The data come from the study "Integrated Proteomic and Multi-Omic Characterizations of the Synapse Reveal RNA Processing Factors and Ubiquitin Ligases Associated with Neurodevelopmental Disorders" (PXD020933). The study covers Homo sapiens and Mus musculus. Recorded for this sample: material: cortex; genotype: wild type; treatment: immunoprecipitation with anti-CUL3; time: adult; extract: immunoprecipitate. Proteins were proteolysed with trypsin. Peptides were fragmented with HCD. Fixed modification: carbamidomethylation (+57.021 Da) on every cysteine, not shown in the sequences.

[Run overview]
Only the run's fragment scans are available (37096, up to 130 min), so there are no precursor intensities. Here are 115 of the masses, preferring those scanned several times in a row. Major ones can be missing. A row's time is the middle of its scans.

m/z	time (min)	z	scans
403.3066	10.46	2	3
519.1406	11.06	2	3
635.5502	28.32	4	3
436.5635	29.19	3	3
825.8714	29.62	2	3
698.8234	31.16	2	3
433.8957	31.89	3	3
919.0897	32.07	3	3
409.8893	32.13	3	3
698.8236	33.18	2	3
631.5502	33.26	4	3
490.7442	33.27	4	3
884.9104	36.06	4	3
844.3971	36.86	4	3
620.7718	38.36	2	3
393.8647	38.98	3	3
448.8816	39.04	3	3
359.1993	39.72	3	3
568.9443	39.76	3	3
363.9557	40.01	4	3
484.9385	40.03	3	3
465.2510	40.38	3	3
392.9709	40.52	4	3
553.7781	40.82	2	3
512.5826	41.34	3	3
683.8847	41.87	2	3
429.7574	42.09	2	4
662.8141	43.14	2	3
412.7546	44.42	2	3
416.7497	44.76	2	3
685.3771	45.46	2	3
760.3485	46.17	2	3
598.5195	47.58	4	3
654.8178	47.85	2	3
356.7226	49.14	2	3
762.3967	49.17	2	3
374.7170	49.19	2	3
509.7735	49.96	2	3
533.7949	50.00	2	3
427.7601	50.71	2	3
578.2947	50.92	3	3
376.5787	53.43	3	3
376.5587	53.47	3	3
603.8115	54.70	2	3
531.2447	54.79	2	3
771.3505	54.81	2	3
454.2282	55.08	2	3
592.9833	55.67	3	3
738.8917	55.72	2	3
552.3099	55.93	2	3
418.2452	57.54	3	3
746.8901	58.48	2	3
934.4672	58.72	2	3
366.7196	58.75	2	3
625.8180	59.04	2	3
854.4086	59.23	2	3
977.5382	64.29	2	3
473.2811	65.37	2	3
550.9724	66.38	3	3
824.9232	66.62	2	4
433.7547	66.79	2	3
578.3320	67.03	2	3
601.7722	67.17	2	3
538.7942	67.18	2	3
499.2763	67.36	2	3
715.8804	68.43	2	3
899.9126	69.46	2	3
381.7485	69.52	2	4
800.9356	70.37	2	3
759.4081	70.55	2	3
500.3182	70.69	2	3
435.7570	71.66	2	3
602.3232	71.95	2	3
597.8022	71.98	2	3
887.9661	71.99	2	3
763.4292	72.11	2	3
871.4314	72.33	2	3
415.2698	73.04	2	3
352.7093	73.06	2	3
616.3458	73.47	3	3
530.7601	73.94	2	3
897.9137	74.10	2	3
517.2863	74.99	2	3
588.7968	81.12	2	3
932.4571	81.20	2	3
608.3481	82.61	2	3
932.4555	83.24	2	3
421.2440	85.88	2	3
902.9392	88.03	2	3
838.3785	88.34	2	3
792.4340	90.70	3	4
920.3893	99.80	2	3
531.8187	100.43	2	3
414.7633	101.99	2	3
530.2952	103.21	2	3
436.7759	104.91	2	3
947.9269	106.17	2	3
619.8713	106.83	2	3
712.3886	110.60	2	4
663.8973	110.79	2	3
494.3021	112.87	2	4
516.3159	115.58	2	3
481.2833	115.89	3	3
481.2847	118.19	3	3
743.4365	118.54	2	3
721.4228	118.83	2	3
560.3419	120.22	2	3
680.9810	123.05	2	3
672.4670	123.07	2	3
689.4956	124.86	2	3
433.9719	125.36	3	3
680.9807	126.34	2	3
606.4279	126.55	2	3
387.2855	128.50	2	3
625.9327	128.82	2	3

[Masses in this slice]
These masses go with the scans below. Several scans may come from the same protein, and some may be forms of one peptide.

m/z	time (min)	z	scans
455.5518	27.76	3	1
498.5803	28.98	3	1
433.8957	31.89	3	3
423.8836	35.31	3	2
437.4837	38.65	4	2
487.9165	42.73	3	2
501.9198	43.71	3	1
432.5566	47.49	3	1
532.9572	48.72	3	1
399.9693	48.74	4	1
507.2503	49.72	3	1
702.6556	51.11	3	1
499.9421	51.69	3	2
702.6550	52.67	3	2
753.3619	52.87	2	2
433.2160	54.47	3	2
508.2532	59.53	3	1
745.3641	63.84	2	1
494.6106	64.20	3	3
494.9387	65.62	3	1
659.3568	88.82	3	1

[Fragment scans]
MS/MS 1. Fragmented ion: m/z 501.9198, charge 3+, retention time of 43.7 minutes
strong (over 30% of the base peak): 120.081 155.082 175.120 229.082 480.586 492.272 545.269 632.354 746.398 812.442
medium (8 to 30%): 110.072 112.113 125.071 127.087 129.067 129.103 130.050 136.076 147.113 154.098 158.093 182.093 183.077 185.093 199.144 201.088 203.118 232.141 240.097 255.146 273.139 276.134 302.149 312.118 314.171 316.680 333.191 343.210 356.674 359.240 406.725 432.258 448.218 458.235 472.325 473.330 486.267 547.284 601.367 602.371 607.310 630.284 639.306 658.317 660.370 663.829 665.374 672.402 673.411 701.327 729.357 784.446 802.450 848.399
Candidate sequences:
1) (+26.02)-LSNRPAFM(+15.99)PSEGR, 85%
Marked peaks: 120.08 immonium F, 545.27 y5, 175.12 y1, 480.59 precursor-CH4SO^3+, 812.44 b7, 665.37 b6, 607.31 y11-CH4SO^2+, 232.14 y2, 333.19 b6^2+, 784.45 a7, 448.22 y4, 199.14 a2, 158.09 y1-NH3, 112.11 a1, 273.14 y5^2+, 406.73 b7^2+, 639.31 y11^2+

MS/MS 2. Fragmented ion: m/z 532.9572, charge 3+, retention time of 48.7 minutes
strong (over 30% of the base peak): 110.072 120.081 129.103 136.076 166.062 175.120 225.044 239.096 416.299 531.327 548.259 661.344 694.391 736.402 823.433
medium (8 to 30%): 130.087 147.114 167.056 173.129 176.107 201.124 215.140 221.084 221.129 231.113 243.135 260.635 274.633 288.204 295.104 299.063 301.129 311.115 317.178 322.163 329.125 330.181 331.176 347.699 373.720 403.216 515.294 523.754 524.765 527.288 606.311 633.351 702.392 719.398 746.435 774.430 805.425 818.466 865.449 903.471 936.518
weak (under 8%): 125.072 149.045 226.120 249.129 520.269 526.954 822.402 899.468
Candidate sequences:
1) (+27.99)-HRPELIEYDKLR, 85%
Marked peaks: 661.34 b5, 136.08 immonium Y, 823.43 y6, 548.26 b4, 166.06 b1, 694.39 y5, 175.12 y1, 416.30 y3, 531.33 y4, 110.07 immonium H, 331.18 b5^2+, 774.43 b6, 274.63 b4^2+, 403.22 y6-H2O^2+, 903.47 b7, 633.35 a5, 322.16 b2, 215.14 int EL-CO, 805.43 y6-H2O, 288.20 y2, 936.52 y7, 347.70 y5^2+, 746.44 a6, 527.29 precursor-H2O^3+ isotope, 524.77 b8-H2O^2+, 243.14 int EL, 526.95 precursor-H2O^3+

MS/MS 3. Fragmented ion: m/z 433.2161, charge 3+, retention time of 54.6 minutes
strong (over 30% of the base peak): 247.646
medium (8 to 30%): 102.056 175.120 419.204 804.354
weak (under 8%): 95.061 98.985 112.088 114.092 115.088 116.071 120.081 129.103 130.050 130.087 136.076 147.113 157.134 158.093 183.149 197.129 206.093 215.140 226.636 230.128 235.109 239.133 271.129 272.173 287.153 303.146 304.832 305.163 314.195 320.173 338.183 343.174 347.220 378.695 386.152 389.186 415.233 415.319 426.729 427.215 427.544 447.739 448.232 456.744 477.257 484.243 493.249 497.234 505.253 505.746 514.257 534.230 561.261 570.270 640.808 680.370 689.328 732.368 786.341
Candidate sequences:
1) (+27.99)-LEDFRDYRR, 85%
Marked peaks: 247.65 y3^2+, 804.35 b6, 175.12 y1, 102.06 immonium E, 419.20 int DFR, 239.13 y3-NH3^2+, 120.08 immonium F, 304.83 y6^3+, 448.23 y6-NH3^2+, 505.75 y7-NH3^2+, 136.08 immonium Y, 114.09 a1, 112.09 immonium R-NH3, 570.27 y8-NH3^2+, 305.16 y4^2+, 320.17 int YR, 456.74 y6^2+, 514.26 y7^2+, 314.20 y2-NH3, 534.23 int DFRD, 689.33 b5, 271.13 b2, 427.22 precursor-H2O^3+, 386.15 b3, 477.26 y3-NH3, 158.09 y1-NH3, 427.54 precursor-NH3^3+, 505.25 y7-H2O^2+, 343.17 y7^3+, 447.74 y6-H2O^2+, 786.34 b6-H2O

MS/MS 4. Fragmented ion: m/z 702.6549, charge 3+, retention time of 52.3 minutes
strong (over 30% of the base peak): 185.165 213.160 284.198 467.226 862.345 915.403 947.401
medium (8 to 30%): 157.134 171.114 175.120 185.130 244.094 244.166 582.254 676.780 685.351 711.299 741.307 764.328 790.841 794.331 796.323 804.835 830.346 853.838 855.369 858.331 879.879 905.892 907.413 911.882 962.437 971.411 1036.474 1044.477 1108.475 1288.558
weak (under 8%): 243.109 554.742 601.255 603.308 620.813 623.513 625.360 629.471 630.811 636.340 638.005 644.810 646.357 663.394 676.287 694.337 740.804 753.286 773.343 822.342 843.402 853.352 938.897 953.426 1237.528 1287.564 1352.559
Candidate sequences:
1) VLAVN(+0.98)QENEHLM(+15.99)EDYER, 85%
2) VLAVNQ(+0.98)ENEHLM(+15.99)EDYER, 5%
3) VLAVNQEN(+0.98)EHLM(+15.99)EDYER, 5%
The fragments leave the site open.
Marked peaks (first sequence): 185.17 a2, 213.16 b2, 862.35 y13^2+, 284.20 b3, 947.40 y15^2+, 467.23 y3, 915.40 y15-CH4SO^2+, 157.13 int LA-CO, 830.35 y13-CH4SO^2+, 794.33 y6-CH4SO, 185.13 int LA, 796.32 y12-NH3^2+, 858.33 y6, 175.12 y1, 907.41 y7-CH4SO, 911.88 y14^2+, 1108.48 y8, 971.41 y7, 879.88 y14-CH4SO^2+, 1044.48 y8-CH4SO, 171.11 int AV, 244.09 int N(+0.98)Q, 582.25 y4, 804.84 y12^2+, 711.30 y5, 853.84 y13-NH3^2+, 741.31 y11^2+ isotope, 1288.56 y10-CH4SO isotope, 740.80 y11^2+, 554.74 y8^2+, 676.29 y10^2+, 1237.53 y9, 853.35 y13-H2O^2+, 1287.56 y10-CH4SO, 938.90 y15-NH3^2+

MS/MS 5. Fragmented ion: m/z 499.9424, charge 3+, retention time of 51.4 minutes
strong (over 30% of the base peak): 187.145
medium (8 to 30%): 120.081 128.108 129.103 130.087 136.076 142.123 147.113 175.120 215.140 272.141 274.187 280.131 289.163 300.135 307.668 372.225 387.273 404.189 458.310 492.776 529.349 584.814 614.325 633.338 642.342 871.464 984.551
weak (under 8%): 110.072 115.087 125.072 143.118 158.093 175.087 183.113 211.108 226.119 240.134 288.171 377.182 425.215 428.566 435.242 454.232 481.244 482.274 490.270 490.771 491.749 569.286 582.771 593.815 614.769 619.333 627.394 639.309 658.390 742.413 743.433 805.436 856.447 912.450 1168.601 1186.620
Candidate sequences:
1) TIPW(+15.99)LEDRVPQK, 90%
Marked peaks: 187.15 a2, 129.10 y1-H2O, 642.34 y10^2+, 984.55 y8, 584.81 y9-H2O^2+, 300.14 int PW(+15.99), 215.14 b2, 871.46 y7, 147.11 y1, 130.09 y1-NH3, 272.14 int PW(+15.99)-CO, 372.23 y3, 633.34 y10-H2O^2+, 492.78 y8^2+, 226.12 int PQ, 593.82 y9^2+, 428.57 y10^3+, 742.41 y6, 1186.62 y9, 627.39 y5, 1168.60 y9-H2O

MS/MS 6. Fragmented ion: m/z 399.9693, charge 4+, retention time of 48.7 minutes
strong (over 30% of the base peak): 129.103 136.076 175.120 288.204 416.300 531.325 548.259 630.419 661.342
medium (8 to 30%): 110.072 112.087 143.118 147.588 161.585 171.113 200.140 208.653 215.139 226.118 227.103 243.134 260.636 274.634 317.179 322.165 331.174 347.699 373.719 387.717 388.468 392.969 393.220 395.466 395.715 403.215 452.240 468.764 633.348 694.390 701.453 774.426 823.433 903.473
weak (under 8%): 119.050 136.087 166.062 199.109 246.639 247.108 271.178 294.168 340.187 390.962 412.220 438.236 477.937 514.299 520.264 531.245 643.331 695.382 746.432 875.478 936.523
Same neutral mass as scan 2, at another charge and at about the same time. Shared peaks include that scan's y1, y2, y3, y4, y5, y5^2+, y6 and y7.
Candidate sequences:
1) (+27.99)-HRPELIEYDKLR, 90%
Marked peaks: 136.08 immonium Y, 661.34 b5, 288.20 y2, 416.30 y3, 531.33 y4, 175.12 y1, 548.26 b4, 331.17 b5^2+, 110.07 immonium H, 694.39 y5, 774.43 b6, 452.24 b7^2+, 823.43 y6, 347.70 y5^2+, 903.47 b7, 200.14 y3-NH3^2+, 395.47 precursor-H2O^4+, 633.35 a5, 274.63 b4^2+, 395.72 precursor-NH3^4+, 215.14 int EL-CO, 403.22 y6-H2O^2+, 161.59 b2^2+, 208.65 y3^2+, 112.09 immonium R-NH3, 387.72 b6^2+, 322.17 b2, 468.76 y7^2+, 227.10 int PE, 243.13 int EL, 746.43 a6, 520.26 a4, 166.06 b1, 340.19 int PEL, 875.48 a7, 412.22 y6^2+, 643.33 b5-H2O, 514.30 y4-NH3, 271.18 y2-NH3, 199.11 int PE-CO, 477.94 y11^3+, 936.52 y7, 294.17 a2

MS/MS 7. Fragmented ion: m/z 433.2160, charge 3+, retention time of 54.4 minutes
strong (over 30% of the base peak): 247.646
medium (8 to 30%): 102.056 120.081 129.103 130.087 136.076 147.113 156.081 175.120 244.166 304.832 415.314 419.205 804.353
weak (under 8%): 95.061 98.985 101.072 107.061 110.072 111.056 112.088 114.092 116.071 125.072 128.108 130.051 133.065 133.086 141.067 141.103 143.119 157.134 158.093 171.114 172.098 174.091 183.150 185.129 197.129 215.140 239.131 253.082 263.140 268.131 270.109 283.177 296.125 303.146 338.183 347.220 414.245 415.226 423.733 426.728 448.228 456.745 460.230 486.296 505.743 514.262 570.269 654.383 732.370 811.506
The same precursor as scan 3 and at about the same time. Shared peaks include scan 3's b6, y1, y3^2+, y6^2+, y6^3+ and y7^2+.
Candidate sequences:
1) (+27.99)-LEDFRDYRR, 85%
Marked peaks: 247.65 y3^2+, 804.35 b6, 175.12 y1, 120.08 immonium F, 102.06 immonium E, 136.08 immonium Y, 419.21 int DFR, 304.83 y6^3+, 448.23 y6-NH3^2+, 239.13 y3-NH3^2+, 505.74 y7-NH3^2+, 112.09 immonium R-NH3, 114.09 a1, 570.27 y8-NH3^2+, 456.75 y6^2+, 514.26 y7^2+, 158.09 y1-NH3

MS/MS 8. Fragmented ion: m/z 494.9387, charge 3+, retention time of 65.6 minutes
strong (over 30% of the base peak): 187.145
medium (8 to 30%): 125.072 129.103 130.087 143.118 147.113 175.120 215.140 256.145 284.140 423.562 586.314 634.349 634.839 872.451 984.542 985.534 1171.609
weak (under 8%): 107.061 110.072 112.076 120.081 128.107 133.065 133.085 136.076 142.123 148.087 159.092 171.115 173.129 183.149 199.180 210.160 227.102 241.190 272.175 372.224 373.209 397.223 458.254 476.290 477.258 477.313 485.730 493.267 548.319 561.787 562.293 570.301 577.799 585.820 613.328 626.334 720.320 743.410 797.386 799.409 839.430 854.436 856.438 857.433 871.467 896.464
Compared with scan 5, the neutral mass is about 15.01 Da lighter. Recurring here: scan 5's b2 and y1. Moved by the same mass, divided by the ion's charge: scan 5's y9 to 1171.61, y9^2+ to 586.31, y10^2+ to 634.84, y10^3+ to 423.56.
Candidate sequences:
1) TIPWLEDRVPQ(+0.98)K, 95%
Marked peaks: 187.15 a2, 284.14 int PW, 634.84 y10^2+, 985.53 y8, 256.15 int PW-CO, 215.14 b2, 129.10 y1-H2O, 423.56 y10^3+, 147.11 y1, 586.31 y9^2+, 872.45 y7, 1171.61 y9, 130.09 y1-NH3, 159.09 immonium W, 373.21 y3, 743.41 y6, 577.80 y9-NH3^2+, 397.22 int IPW, 493.27 y8^2+, 854.44 y7-H2O, 227.10 int PQ(+0.98)

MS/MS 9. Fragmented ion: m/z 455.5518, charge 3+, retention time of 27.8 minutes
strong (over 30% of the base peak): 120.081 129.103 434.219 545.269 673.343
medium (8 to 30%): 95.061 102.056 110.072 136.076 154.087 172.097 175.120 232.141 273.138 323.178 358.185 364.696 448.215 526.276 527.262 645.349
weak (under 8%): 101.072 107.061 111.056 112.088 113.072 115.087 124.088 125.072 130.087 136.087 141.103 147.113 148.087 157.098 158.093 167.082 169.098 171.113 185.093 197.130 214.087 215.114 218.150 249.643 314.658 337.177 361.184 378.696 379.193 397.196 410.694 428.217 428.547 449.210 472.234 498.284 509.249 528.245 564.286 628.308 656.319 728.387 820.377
Compared with scan 1, the neutral mass is about 139.10 Da lighter. Recurring here: that scan's y1, y2, y4, y5 and y5^2+. Shifted by that mass, divided by the ion's charge: scan 1's b6 to 526.28 (b5 here), b7 to 673.34 (b6 here), b7^2+ to 337.18 (b6^2+ here).
Candidate sequences:
1) SNRPAFM(+15.99)PSEGR, 99%
Marked peaks: 545.27 y5, 673.34 b6, 434.22 precursor-CH4SO^3+, 120.08 immonium F, 232.14 y2, 526.28 b5, 645.35 a6, 448.22 y4, 273.14 y5^2+, 175.12 y1, 527.26 y5-H2O, 102.06 immonium E, 358.19 b3, 361.18 y3, 337.18 b6^2+, 112.09 immonium R-NH3, 528.25 y5-NH3, 158.09 y1-NH3, 169.10 int PA, 820.38 b7, 656.32 b6-NH3, 141.10 int PA-CO, 185.09 int PS, 157.10 int PS-CO, 628.31 y6-CH4SO, 167.08 int PS-H2O, 410.69 b7^2+, 509.25 b5-NH3, 215.11 y2-NH3

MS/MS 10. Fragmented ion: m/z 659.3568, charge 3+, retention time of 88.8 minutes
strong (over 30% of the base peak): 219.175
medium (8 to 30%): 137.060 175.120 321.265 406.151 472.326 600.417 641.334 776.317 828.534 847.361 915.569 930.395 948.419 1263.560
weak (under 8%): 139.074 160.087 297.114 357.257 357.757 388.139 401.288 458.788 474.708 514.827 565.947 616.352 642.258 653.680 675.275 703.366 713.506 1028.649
Candidate sequences:
1) (-17.03)-QRDYETATLSDIKALIR, 99%
Marked peaks: 915.57 y8, 472.33 y4, 600.42 y5, 930.40 b8-H2O, 1263.56 b11, 847.36 b7, 828.53 y7, 175.12 y1, 776.32 b6, 713.51 y6, 675.28 b5, 474.71 b8^2+, 401.29 y3, 1028.65 y9, 514.83 y9^2+, 653.68 precursor-NH3^3+, 357.26 y6^2+

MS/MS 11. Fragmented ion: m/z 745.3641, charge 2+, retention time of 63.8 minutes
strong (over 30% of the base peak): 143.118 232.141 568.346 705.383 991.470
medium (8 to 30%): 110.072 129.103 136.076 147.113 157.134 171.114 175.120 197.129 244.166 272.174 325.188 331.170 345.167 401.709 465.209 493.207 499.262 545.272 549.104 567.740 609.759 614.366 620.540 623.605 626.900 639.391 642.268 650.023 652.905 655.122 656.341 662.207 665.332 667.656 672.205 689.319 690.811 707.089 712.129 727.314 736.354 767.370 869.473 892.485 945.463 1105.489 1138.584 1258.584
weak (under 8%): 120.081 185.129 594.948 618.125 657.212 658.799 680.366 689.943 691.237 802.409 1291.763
Candidate sequences:
1) (+27.99)-LSNRPAFMPSEGR, 20%
2) LS(+27.99)NRPAFMPSEGR, 15%
The fragments leave the site open.
Marked peaks (first sequence): 991.47 y9, 232.14 y2, 175.12 y1, 1258.58 b11, 736.35 precursor-H2O^2+, 545.27 y5, 945.46 b8, 499.26 b4, 120.08 immonium F

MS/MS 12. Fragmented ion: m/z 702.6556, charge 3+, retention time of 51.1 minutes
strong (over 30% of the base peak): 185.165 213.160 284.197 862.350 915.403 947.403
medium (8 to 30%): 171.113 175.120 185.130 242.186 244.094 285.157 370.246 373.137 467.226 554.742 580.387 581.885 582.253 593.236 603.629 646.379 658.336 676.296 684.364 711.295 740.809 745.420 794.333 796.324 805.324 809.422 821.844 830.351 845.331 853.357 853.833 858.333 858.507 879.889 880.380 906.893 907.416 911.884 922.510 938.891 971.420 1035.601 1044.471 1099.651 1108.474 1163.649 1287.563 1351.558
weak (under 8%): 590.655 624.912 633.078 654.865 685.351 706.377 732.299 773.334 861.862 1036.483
Same precursor as scan 4. A modification may sit on another residue here, which would move the fragments between the two sites. Recurring here: scan 4's y6, y7, y8, y8^2+, y11^2+, y13^2+, y14^2+ and y15^2+.
Candidate sequences:
1) VLAVNQ(+0.98)ENEHLM(+15.99)EDYER, 85%
2) VLAVN(+0.98)QENEHLM(+15.99)EDYER, 10%
The fragments leave the site open.
Marked peaks (first sequence): 185.17 a2, 213.16 b2, 862.35 y13^2+, 284.20 b3, 947.40 y15^2+, 915.40 y15-CH4SO^2+, 467.23 y3, 830.35 y13-CH4SO^2+, 907.42 y7-CH4SO, 175.12 y1, 794.33 y6-CH4SO, 911.88 y14^2+, 858.33 y6, 971.42 y7, 805.32 y12^2+, 1108.47 y8, 711.30 y5, 1044.47 y8-CH4SO, 740.81 y11^2+, 171.11 int AV, 185.13 int LA, 938.89 y15-NH3^2+, 285.16 int AVN, 244.09 int NQ(+0.98), 879.89 y14-CH4SO^2+, 853.83 y13-NH3^2+, 554.74 y8^2+, 1287.56 y10-CH4SO, 582.25 y4, 796.32 y12-H2O^2+, 373.14 int NQ(+0.98)E, 1351.56 y10, 773.33 y12-CH4SO^2+, 732.30 y11-NH3^2+

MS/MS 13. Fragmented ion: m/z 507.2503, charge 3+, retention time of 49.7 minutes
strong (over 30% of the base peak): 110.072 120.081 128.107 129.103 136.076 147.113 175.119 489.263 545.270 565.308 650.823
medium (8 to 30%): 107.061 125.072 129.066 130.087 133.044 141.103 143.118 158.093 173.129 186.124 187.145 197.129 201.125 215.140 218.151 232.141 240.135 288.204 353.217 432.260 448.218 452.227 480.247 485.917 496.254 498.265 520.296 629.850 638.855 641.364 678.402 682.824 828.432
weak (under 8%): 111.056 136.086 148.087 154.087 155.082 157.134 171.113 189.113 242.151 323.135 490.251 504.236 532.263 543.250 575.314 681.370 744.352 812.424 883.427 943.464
Against scan 1, the neutral mass is about 15.99 Da heavier. The peaks in common include scan 1's y1, y2, y4 and y5. Moved by the same mass: that scan's b6 to 681.37, b7 to 828.43.
Candidate sequences:
1) (+42.01)-LSNRPAFM(+15.99)PSEGR, 90%
Marked peaks: 120.08 immonium F, 545.27 y5, 128.11 a1, 175.12 y1, 650.82 y12-CH4SO^2+, 232.14 y2, 682.82 y12^2+, 828.43 b7, 485.92 precursor-CH4SO^3+, 215.14 a2, 496.25 b4-NH3, 448.22 y4, 158.09 y1-NH3, 504.24 y9^2+, 943.46 y9-CH4SO, 681.37 b6

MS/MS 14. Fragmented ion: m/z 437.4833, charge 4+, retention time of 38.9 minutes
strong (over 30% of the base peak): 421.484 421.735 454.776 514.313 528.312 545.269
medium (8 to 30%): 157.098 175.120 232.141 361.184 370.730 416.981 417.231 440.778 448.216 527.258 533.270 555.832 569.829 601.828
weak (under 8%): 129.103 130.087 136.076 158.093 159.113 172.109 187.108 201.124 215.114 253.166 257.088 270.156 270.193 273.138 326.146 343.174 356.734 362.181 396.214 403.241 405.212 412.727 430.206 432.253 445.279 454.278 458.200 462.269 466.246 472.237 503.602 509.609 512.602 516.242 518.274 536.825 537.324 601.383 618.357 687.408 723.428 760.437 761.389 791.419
Compared with scan 9, this peptide measures about 382.27 Da heavier. Recurring here: that scan's y1, y2, y3, y4, y5 and y5^2+. Shifted by that mass, divided by the ion's charge: scan 9's b6^2+ to 528.31 (b9^2+ here), b7^2+ to 601.83 (b10^2+ here).
Candidate sequences:
1) LRLSNRPAFM(+15.99)PSEGR, 99%
Marked peaks: 528.31 b9^2+, 454.78 b8^2+, 545.27 y5, 421.48 precursor-CH4SO^4+, 421.74 precursor-CH4SO^4+ isotope, 232.14 y2, 361.18 y3, 448.22 y4, 175.12 y1, 601.83 b10^2+, 527.26 y5-H2O, 370.73 b6^2+, 158.09 y1-NH3, 273.14 y5^2+, 253.17 b2-NH3, 343.17 y3-H2O, 201.12 int LS, 215.11 y2-NH3, 430.21 y4-H2O, 270.19 b2, 723.43 b6-NH3

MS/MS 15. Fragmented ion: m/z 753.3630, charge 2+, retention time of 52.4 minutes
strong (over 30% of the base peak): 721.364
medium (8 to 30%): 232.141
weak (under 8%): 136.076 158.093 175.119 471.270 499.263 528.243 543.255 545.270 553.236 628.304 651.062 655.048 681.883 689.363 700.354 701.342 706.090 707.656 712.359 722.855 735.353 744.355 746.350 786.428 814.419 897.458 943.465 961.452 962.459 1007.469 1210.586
Candidate sequences:
1) (+27.99)-LSNRPAFM(+15.99)PSEGR, 35%
Marked peaks: 721.36 precursor-CH4SO^2+, 232.14 y2, 786.43 a7, 943.47 y9-CH4SO, 499.26 b4, 744.36 precursor-H2O^2+, 175.12 y1, 1210.59 b11-CH4SO, 545.27 y5, 814.42 b7, 1007.47 y9, 628.30 y6-CH4SO, 897.46 b8-CH4SO, 528.24 y5-NH3, 962.46 b8 isotope, 158.09 y1-NH3, 471.27 a4, 961.45 b8

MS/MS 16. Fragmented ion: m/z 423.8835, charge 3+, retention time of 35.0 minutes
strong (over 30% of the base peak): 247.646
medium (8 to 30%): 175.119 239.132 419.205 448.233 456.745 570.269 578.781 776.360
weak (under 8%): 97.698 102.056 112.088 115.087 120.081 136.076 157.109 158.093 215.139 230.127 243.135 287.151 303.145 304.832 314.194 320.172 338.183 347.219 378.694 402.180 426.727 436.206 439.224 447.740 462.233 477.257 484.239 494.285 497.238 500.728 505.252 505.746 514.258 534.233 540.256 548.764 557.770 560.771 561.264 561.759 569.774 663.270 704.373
Compared with scan 7, the neutral mass is about 28.00 Da lighter. The peaks in common include scan 7's y1, y3^2+, y6^2+, y6^3+ and y7^2+. Moved by the same mass: that scan's b6 to 776.36.
Candidate sequences:
1) LEDFRDYRR, 95%
Marked peaks: 247.65 y3^2+, 776.36 b6, 175.12 y1, 570.27 y8-NH3^2+, 419.21 int DFR, 456.75 y6^2+, 448.23 y6-NH3^2+, 239.13 y3-NH3^2+, 578.78 y8^2+, 215.14 a2, 505.75 y7-NH3^2+, 569.77 y8-H2O^2+, 112.09 immonium R-NH3, 304.83 y6^3+, 136.08 immonium Y, 514.26 y7^2+, 447.74 y6-H2O^2+, 505.25 y7-H2O^2+, 102.06 immonium E, 534.23 int DFRD, 314.19 y2-NH3, 120.08 immonium F, 157.11 y1-H2O, 243.14 b2, 320.17 int YR, 477.26 y3-NH3, 158.09 y1-NH3, 494.29 y3

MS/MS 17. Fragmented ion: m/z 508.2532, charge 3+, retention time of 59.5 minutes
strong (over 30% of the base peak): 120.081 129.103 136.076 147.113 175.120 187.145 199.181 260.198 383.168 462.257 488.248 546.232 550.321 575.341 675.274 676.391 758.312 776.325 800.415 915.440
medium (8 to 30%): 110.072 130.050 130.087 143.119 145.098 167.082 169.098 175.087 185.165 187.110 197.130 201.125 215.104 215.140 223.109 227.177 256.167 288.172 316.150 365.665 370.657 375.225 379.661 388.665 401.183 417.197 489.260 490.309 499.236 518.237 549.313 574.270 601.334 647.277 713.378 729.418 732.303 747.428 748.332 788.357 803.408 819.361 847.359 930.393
Compared with scan 10, this peptide measures about 453.31 Da lighter. Shared peaks include scan 10's b5, b6 and b7. Moved by the same mass, divided by the ion's charge: scan 10's y6 to 260.20 (y2 here), y7 to 375.23 (y3 here), y8 to 462.26 (y4 here), y9 to 575.34 (y5 here), y9^2+ to 288.17 (y5^2+ here).
Candidate sequences:
1) (-17.03)-QRDYETATLSDIK, 99%
Marked peaks: 675.27 b5, 260.20 y2, 676.39 y6, 546.23 b4, 462.26 y4, 129.10 y1-H2O, 758.31 b6-H2O, 147.11 y1, 575.34 y5, 776.33 b6, 187.15 int TL-CO, 383.17 b3, 136.08 immonium Y, 130.09 y1-NH3, 215.14 int TL, 847.36 b7, 647.28 a5, 747.43 y7, 417.20 int TLSD, 316.15 int LSD, 518.24 a4, 930.39 b8-H2O, 201.13 int LS, 819.36 a7, 379.66 b6-H2O^2+, 288.17 y5^2+, 748.33 a6, 489.26 y9^2+, 375.23 y3, 388.67 b6^2+, 197.13 int TL-H2O, 729.42 y7-H2O

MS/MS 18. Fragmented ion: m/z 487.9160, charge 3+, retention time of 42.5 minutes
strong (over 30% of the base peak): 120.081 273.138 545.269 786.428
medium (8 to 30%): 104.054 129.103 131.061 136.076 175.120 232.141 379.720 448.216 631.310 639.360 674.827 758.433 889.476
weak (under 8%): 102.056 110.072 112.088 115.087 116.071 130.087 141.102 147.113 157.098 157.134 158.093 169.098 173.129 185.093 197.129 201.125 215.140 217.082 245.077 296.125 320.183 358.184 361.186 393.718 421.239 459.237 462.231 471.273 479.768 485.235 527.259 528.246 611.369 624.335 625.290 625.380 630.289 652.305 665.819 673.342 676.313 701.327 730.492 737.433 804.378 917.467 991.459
Against scan 1, this peptide measures about 42.01 Da lighter. The peaks in common include scan 1's y1, y2, y4, y5 and y5^2+.
Candidate sequences:
1) LSNRPAFMPSEGR, 99%
Marked peaks: 545.27 y5, 786.43 b7, 273.14 y5^2+, 120.08 immonium F, 448.22 y4, 758.43 a7, 104.05 immonium M, 674.83 y12^2+, 232.14 y2, 889.48 a8, 175.12 y1, 639.36 b6, 631.31 y11^2+, 173.13 a2, 471.27 b4, 917.47 b8, 676.31 y6, 102.06 immonium E, 527.26 y5-H2O, 169.10 int PA, 217.08 int SE, 528.25 y5-NH3, 361.19 y3, 393.72 b7^2+, 141.10 int PA-CO, 158.09 y1-NH3, 185.09 int PS, 201.13 b2, 358.18 int SNR, 157.10 int PS-CO, 112.09 immonium R-NH3, 665.82 y12-H2O^2+, 320.18 b6^2+, 459.24 b8^2+

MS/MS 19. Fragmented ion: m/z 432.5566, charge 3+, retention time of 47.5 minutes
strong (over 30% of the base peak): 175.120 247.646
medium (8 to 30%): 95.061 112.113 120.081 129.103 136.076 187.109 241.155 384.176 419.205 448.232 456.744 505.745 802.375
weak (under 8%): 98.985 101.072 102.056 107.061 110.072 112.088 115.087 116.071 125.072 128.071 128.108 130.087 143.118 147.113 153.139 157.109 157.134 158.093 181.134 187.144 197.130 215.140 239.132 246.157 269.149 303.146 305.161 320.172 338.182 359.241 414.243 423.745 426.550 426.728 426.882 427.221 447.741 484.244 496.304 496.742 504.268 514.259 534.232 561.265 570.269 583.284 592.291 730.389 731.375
Against scan 16, this peptide measures about 26.02 Da heavier. Recurring here: scan 16's y1, y3^2+, y6^2+ and y7^2+. Moved by the same mass: that scan's b2 to 269.15, b6 to 802.38.
Candidate sequences:
1) (+26.02)-LEDFRDYRR, 90%
Marked peaks: 247.65 y3^2+, 175.12 y1, 120.08 immonium F, 802.38 b6, 136.08 immonium Y, 241.16 a2, 448.23 y6-NH3^2+, 419.21 int DFR, 112.11 a1, 456.74 y6^2+, 505.75 y7-NH3^2+, 384.18 b3, 426.88 precursor-NH3^3+, 112.09 immonium R-NH3, 514.26 y7^2+, 102.06 immonium E, 570.27 y8-NH3^2+, 239.13 y3-NH3^2+, 269.15 b2, 561.27 b8^2+, 447.74 y6-H2O^2+, 158.09 y1-NH3, 426.55 precursor-H2O^3+, 534.23 int DFRD, 157.11 y1-H2O, 320.17 int YR, 592.29 y4-NH3, 305.16 y4^2+

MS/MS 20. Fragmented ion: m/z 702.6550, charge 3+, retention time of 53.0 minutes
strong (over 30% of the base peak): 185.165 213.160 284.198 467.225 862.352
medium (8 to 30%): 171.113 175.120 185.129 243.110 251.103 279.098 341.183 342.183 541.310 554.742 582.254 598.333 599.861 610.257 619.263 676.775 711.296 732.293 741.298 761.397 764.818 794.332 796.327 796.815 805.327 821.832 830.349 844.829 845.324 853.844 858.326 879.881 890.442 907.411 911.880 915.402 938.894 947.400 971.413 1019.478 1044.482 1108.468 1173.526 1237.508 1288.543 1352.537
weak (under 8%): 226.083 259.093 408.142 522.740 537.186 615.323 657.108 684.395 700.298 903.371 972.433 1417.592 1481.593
Same precursor as scan 4. A modification may sit on another residue here, which would move the fragments between the two sites. Shared peaks include that scan's y6, y7, y8, y8^2+, y9, y13^2+, y14^2+ and y15^2+.
Candidate sequences:
1) VLAVNQEN(+0.98)EHLM(+15.99)EDYER, 99%
Marked peaks: 185.17 a2, 213.16 b2, 284.20 b3, 862.35 y13^2+, 467.23 y3, 947.40 y15^2+, 830.35 y13-CH4SO^2+, 251.10 int DY-CO, 858.33 y6, 796.82 y12-NH3^2+, 794.33 y6-CH4SO, 175.12 y1, 915.40 y15-CH4SO^2+, 243.11 int NQ, 911.88 y14^2+, 853.84 y13-NH3^2+, 1108.47 y8, 1352.54 y10, 676.78 y10^2+, 971.41 y7, 732.29 y11-H2O^2+, 741.30 y11^2+, 1288.54 y10-CH4SO, 619.26 y9^2+, 554.74 y8^2+, 1044.48 y8-CH4SO, 279.10 int DY, 711.30 y5, 938.89 y15-NH3^2+, 582.25 y4, 171.11 int AV, 1173.53 y9-CH4SO, 185.13 int LA, 1237.51 y9, 805.33 y12^2+, 879.88 y14-CH4SO^2+, 796.33 y12-H2O^2+, 610.26 y9-H2O^2+, 408.14 int EDY, 1481.59 y11, 1417.59 y11-CH4SO, 903.37 y14-NH3^2+, 522.74 y8-CH4SO^2+, 537.19 int EDYE

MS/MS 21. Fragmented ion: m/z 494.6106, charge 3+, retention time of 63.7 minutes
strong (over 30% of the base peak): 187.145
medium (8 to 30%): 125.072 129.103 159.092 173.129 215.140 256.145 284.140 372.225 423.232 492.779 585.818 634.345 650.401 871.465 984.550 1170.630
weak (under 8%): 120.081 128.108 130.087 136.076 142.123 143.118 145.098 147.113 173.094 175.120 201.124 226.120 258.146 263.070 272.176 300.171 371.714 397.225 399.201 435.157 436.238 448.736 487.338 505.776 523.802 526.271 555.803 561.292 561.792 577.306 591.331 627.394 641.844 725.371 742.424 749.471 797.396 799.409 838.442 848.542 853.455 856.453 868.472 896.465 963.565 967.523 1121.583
Relative to scan 8, this peptide measures about 0.98 Da lighter. The peaks in common include scan 8's b2 and y1. Moved by the same mass, divided by the ion's charge: that scan's y3 to 372.23, y6 to 742.42, y7 to 871.47, y8 to 984.55, y8^2+ to 492.78.
Candidate sequences:
1) TIPWLEDRVPQK, 99%
Marked peaks: 187.15 a2, 284.14 int PW, 984.55 y8, 634.35 y10^2+, 256.15 int PW-CO, 423.23 y10^3+, 585.82 y9^2+, 871.47 y7, 215.14 b2, 372.23 y3, 492.78 y8^2+, 129.10 y1-H2O, 1170.63 y9, 159.09 immonium W, 147.11 y1, 130.09 y1-NH3, 742.42 y6, 272.18 int WL-CO, 797.40 int PWLEDR, 226.12 int PQ, 627.39 y5, 397.23 int IPW, 555.80 b9^2+, 577.31 y9-NH3^2+, 967.52 y8-NH3, 371.71 y6^2+, 436.24 y7^2+, 526.27 int PWLE, 853.46 y7-H2O, 300.17 int WL, 258.15 y2-NH3
Likely interfering peptide: TVTAM(+15.99)DVVYALKR/3 at m/z 494.94, with 175.12 y1, 201.12 b2, 487.34 y4, 650.40 y5, 749.47 y6, 848.54 y7, 963.57 y8

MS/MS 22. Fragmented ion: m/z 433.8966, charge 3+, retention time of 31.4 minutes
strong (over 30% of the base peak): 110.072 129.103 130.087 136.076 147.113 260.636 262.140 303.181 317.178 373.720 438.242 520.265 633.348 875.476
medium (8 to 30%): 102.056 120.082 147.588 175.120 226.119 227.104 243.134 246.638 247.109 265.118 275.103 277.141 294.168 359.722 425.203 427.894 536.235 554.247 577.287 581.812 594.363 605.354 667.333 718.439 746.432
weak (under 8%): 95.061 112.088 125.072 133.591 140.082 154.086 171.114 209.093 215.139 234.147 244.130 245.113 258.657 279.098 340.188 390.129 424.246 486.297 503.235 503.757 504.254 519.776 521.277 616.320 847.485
Candidate sequences:
1) HRPELIEYDK, 99%
Marked peaks: 129.10 y1-H2O, 136.08 immonium Y, 633.35 b5, 130.09 y1-NH3, 147.11 y1, 438.24 b7^2+, 317.18 b5^2+, 520.27 b4, 110.07 immonium H, 260.64 b4^2+, 875.48 b7, 262.14 y2, 373.72 b6^2+, 102.06 immonium E, 294.17 b2, 746.43 b6, 425.20 y3, 554.25 y4, 277.14 b2-NH3, 536.24 y4-H2O, 147.59 b2^2+, 667.33 y5, 605.35 a5, 577.29 b9^2+, 243.13 int EL, 227.10 int PE, 581.81 y9^2+, 718.44 a6, 427.89 precursor-H2O^3+, 847.49 a7, 279.10 int YD, 215.14 int EL-CO, 340.19 int PEL, 244.13 y2-H2O, 245.11 y2-NH3, 519.78 b8^2+, 503.24 b4-NH3, 209.09 int PE-H2O, 503.76 y8^2+, 616.32 b5-NH3, 112.09 immonium R-NH3

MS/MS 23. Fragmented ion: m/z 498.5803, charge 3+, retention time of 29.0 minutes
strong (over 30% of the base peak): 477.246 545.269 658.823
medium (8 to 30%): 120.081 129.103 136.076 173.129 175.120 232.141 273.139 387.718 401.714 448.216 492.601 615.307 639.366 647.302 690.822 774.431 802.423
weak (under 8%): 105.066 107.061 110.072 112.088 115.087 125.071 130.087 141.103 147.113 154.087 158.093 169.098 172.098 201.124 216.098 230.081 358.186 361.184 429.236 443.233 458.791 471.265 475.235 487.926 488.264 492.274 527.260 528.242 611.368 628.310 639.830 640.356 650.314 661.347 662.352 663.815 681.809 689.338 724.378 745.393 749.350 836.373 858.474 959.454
Relative to scan 1, the neutral mass is about 10.02 Da lighter. Shared peaks include scan 1's y1, y2, y4, y5 and y5^2+. Shifted by that mass, divided by the ion's charge: that scan's b7 to 802.42, b7^2+ to 401.71.
Candidate sequences:
1) LSNRP(+15.99)AFM(+15.99)PSEGR, 65%
Marked peaks: 545.27 y5, 658.82 y12-CH4SO^2+, 477.25 precursor-CH4SO^3+, 802.42 b7, 690.82 y12^2+, 615.31 y11-CH4SO^2+, 232.14 y2, 175.12 y1, 448.22 y4, 401.71 b7^2+, 173.13 a2, 647.30 y11^2+, 120.08 immonium F, 273.14 y5^2+, 774.43 a7, 201.12 b2, 527.26 y5-H2O, 475.24 b8^2+, 471.27 b4, 361.18 y3, 528.24 y5-NH3, 488.26 int RP(+15.99)AF, 628.31 y6-CH4SO, 358.19 int SNR, 158.09 y1-NH3, 216.10 y4-NH3^2+, 959.45 y9-CH4SO, 112.09 immonium R-NH3

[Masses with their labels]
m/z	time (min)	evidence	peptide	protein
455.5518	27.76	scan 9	SNRPAFM(+15.99)PSEGR	Actn4 (or a close relative)
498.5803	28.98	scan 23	LSNRP(+15.99)AFM(+15.99)PSEGR (uncertain)	Actn4 (or a close relative), if the peptide is right
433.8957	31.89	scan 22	HRPELIEYDK	Actn4
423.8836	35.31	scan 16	LEDFRDYRR	Actn4 (or a close relative)
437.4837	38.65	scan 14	LRLSNRPAFM(+15.99)PSEGR	Actn4 (or a close relative)
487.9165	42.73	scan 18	LSNRPAFMPSEGR	Actn4 (or a close relative)
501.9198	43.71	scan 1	(+26.02)-LSNRPAFM(+15.99)PSEGR	Actn4 (or a close relative)
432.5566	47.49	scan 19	(+26.02)-LEDFRDYRR	Actn4 (or a close relative)
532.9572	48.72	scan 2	(+27.99)-HRPELIEYDKLR	Actn4
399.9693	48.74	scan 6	(+27.99)-HRPELIEYDKLR	Actn4
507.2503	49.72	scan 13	(+42.01)-LSNRPAFM(+15.99)PSEGR	Actn4 (or a close relative)
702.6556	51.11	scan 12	VLAVNQ(+0.98)ENEHLM(+15.99)EDYER (site uncertain)	Actn4
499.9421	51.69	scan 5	TIPW(+15.99)LEDRVPQK	Actn4
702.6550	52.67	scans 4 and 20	VLAVNQEN(+0.98)EHLM(+15.99)EDYER	Actn4
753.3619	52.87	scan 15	(+27.99)-LSNRPAFM(+15.99)PSEGR (only a guess)	Actn4 (or a close relative), if the peptide is right
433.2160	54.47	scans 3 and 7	(+27.99)-LEDFRDYRR	Actn4 (or a close relative)
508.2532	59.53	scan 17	(-17.03)-QRDYETATLSDIK	Actn4
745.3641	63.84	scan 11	(+27.99)-LSNRPAFMPSEGR (only a guess)	Actn4 (or a close relative), if the peptide is right
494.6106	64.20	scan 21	TIPWLEDRVPQK	Actn4
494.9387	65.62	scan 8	TIPWLEDRVPQ(+0.98)K	Actn4
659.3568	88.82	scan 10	(-17.03)-QRDYETATLSDIKALIR	Actn4

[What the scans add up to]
- Scans 1, 2, 3, 4, 5, 6, 7, 8, 9, 10, 12, 13, 14, 16, 17, 18, 19, 20, 21 and 22: 10 peptides of Alpha-actinin-4 (Actn4, P57780). These scans cover residues 206-217, 285-301, 313-324, 333-341, 365-379 and 439-455 of its 912 residues. 4 of the peptides could also come from a close relative. Scans 11, 15 and 23 may belong here too.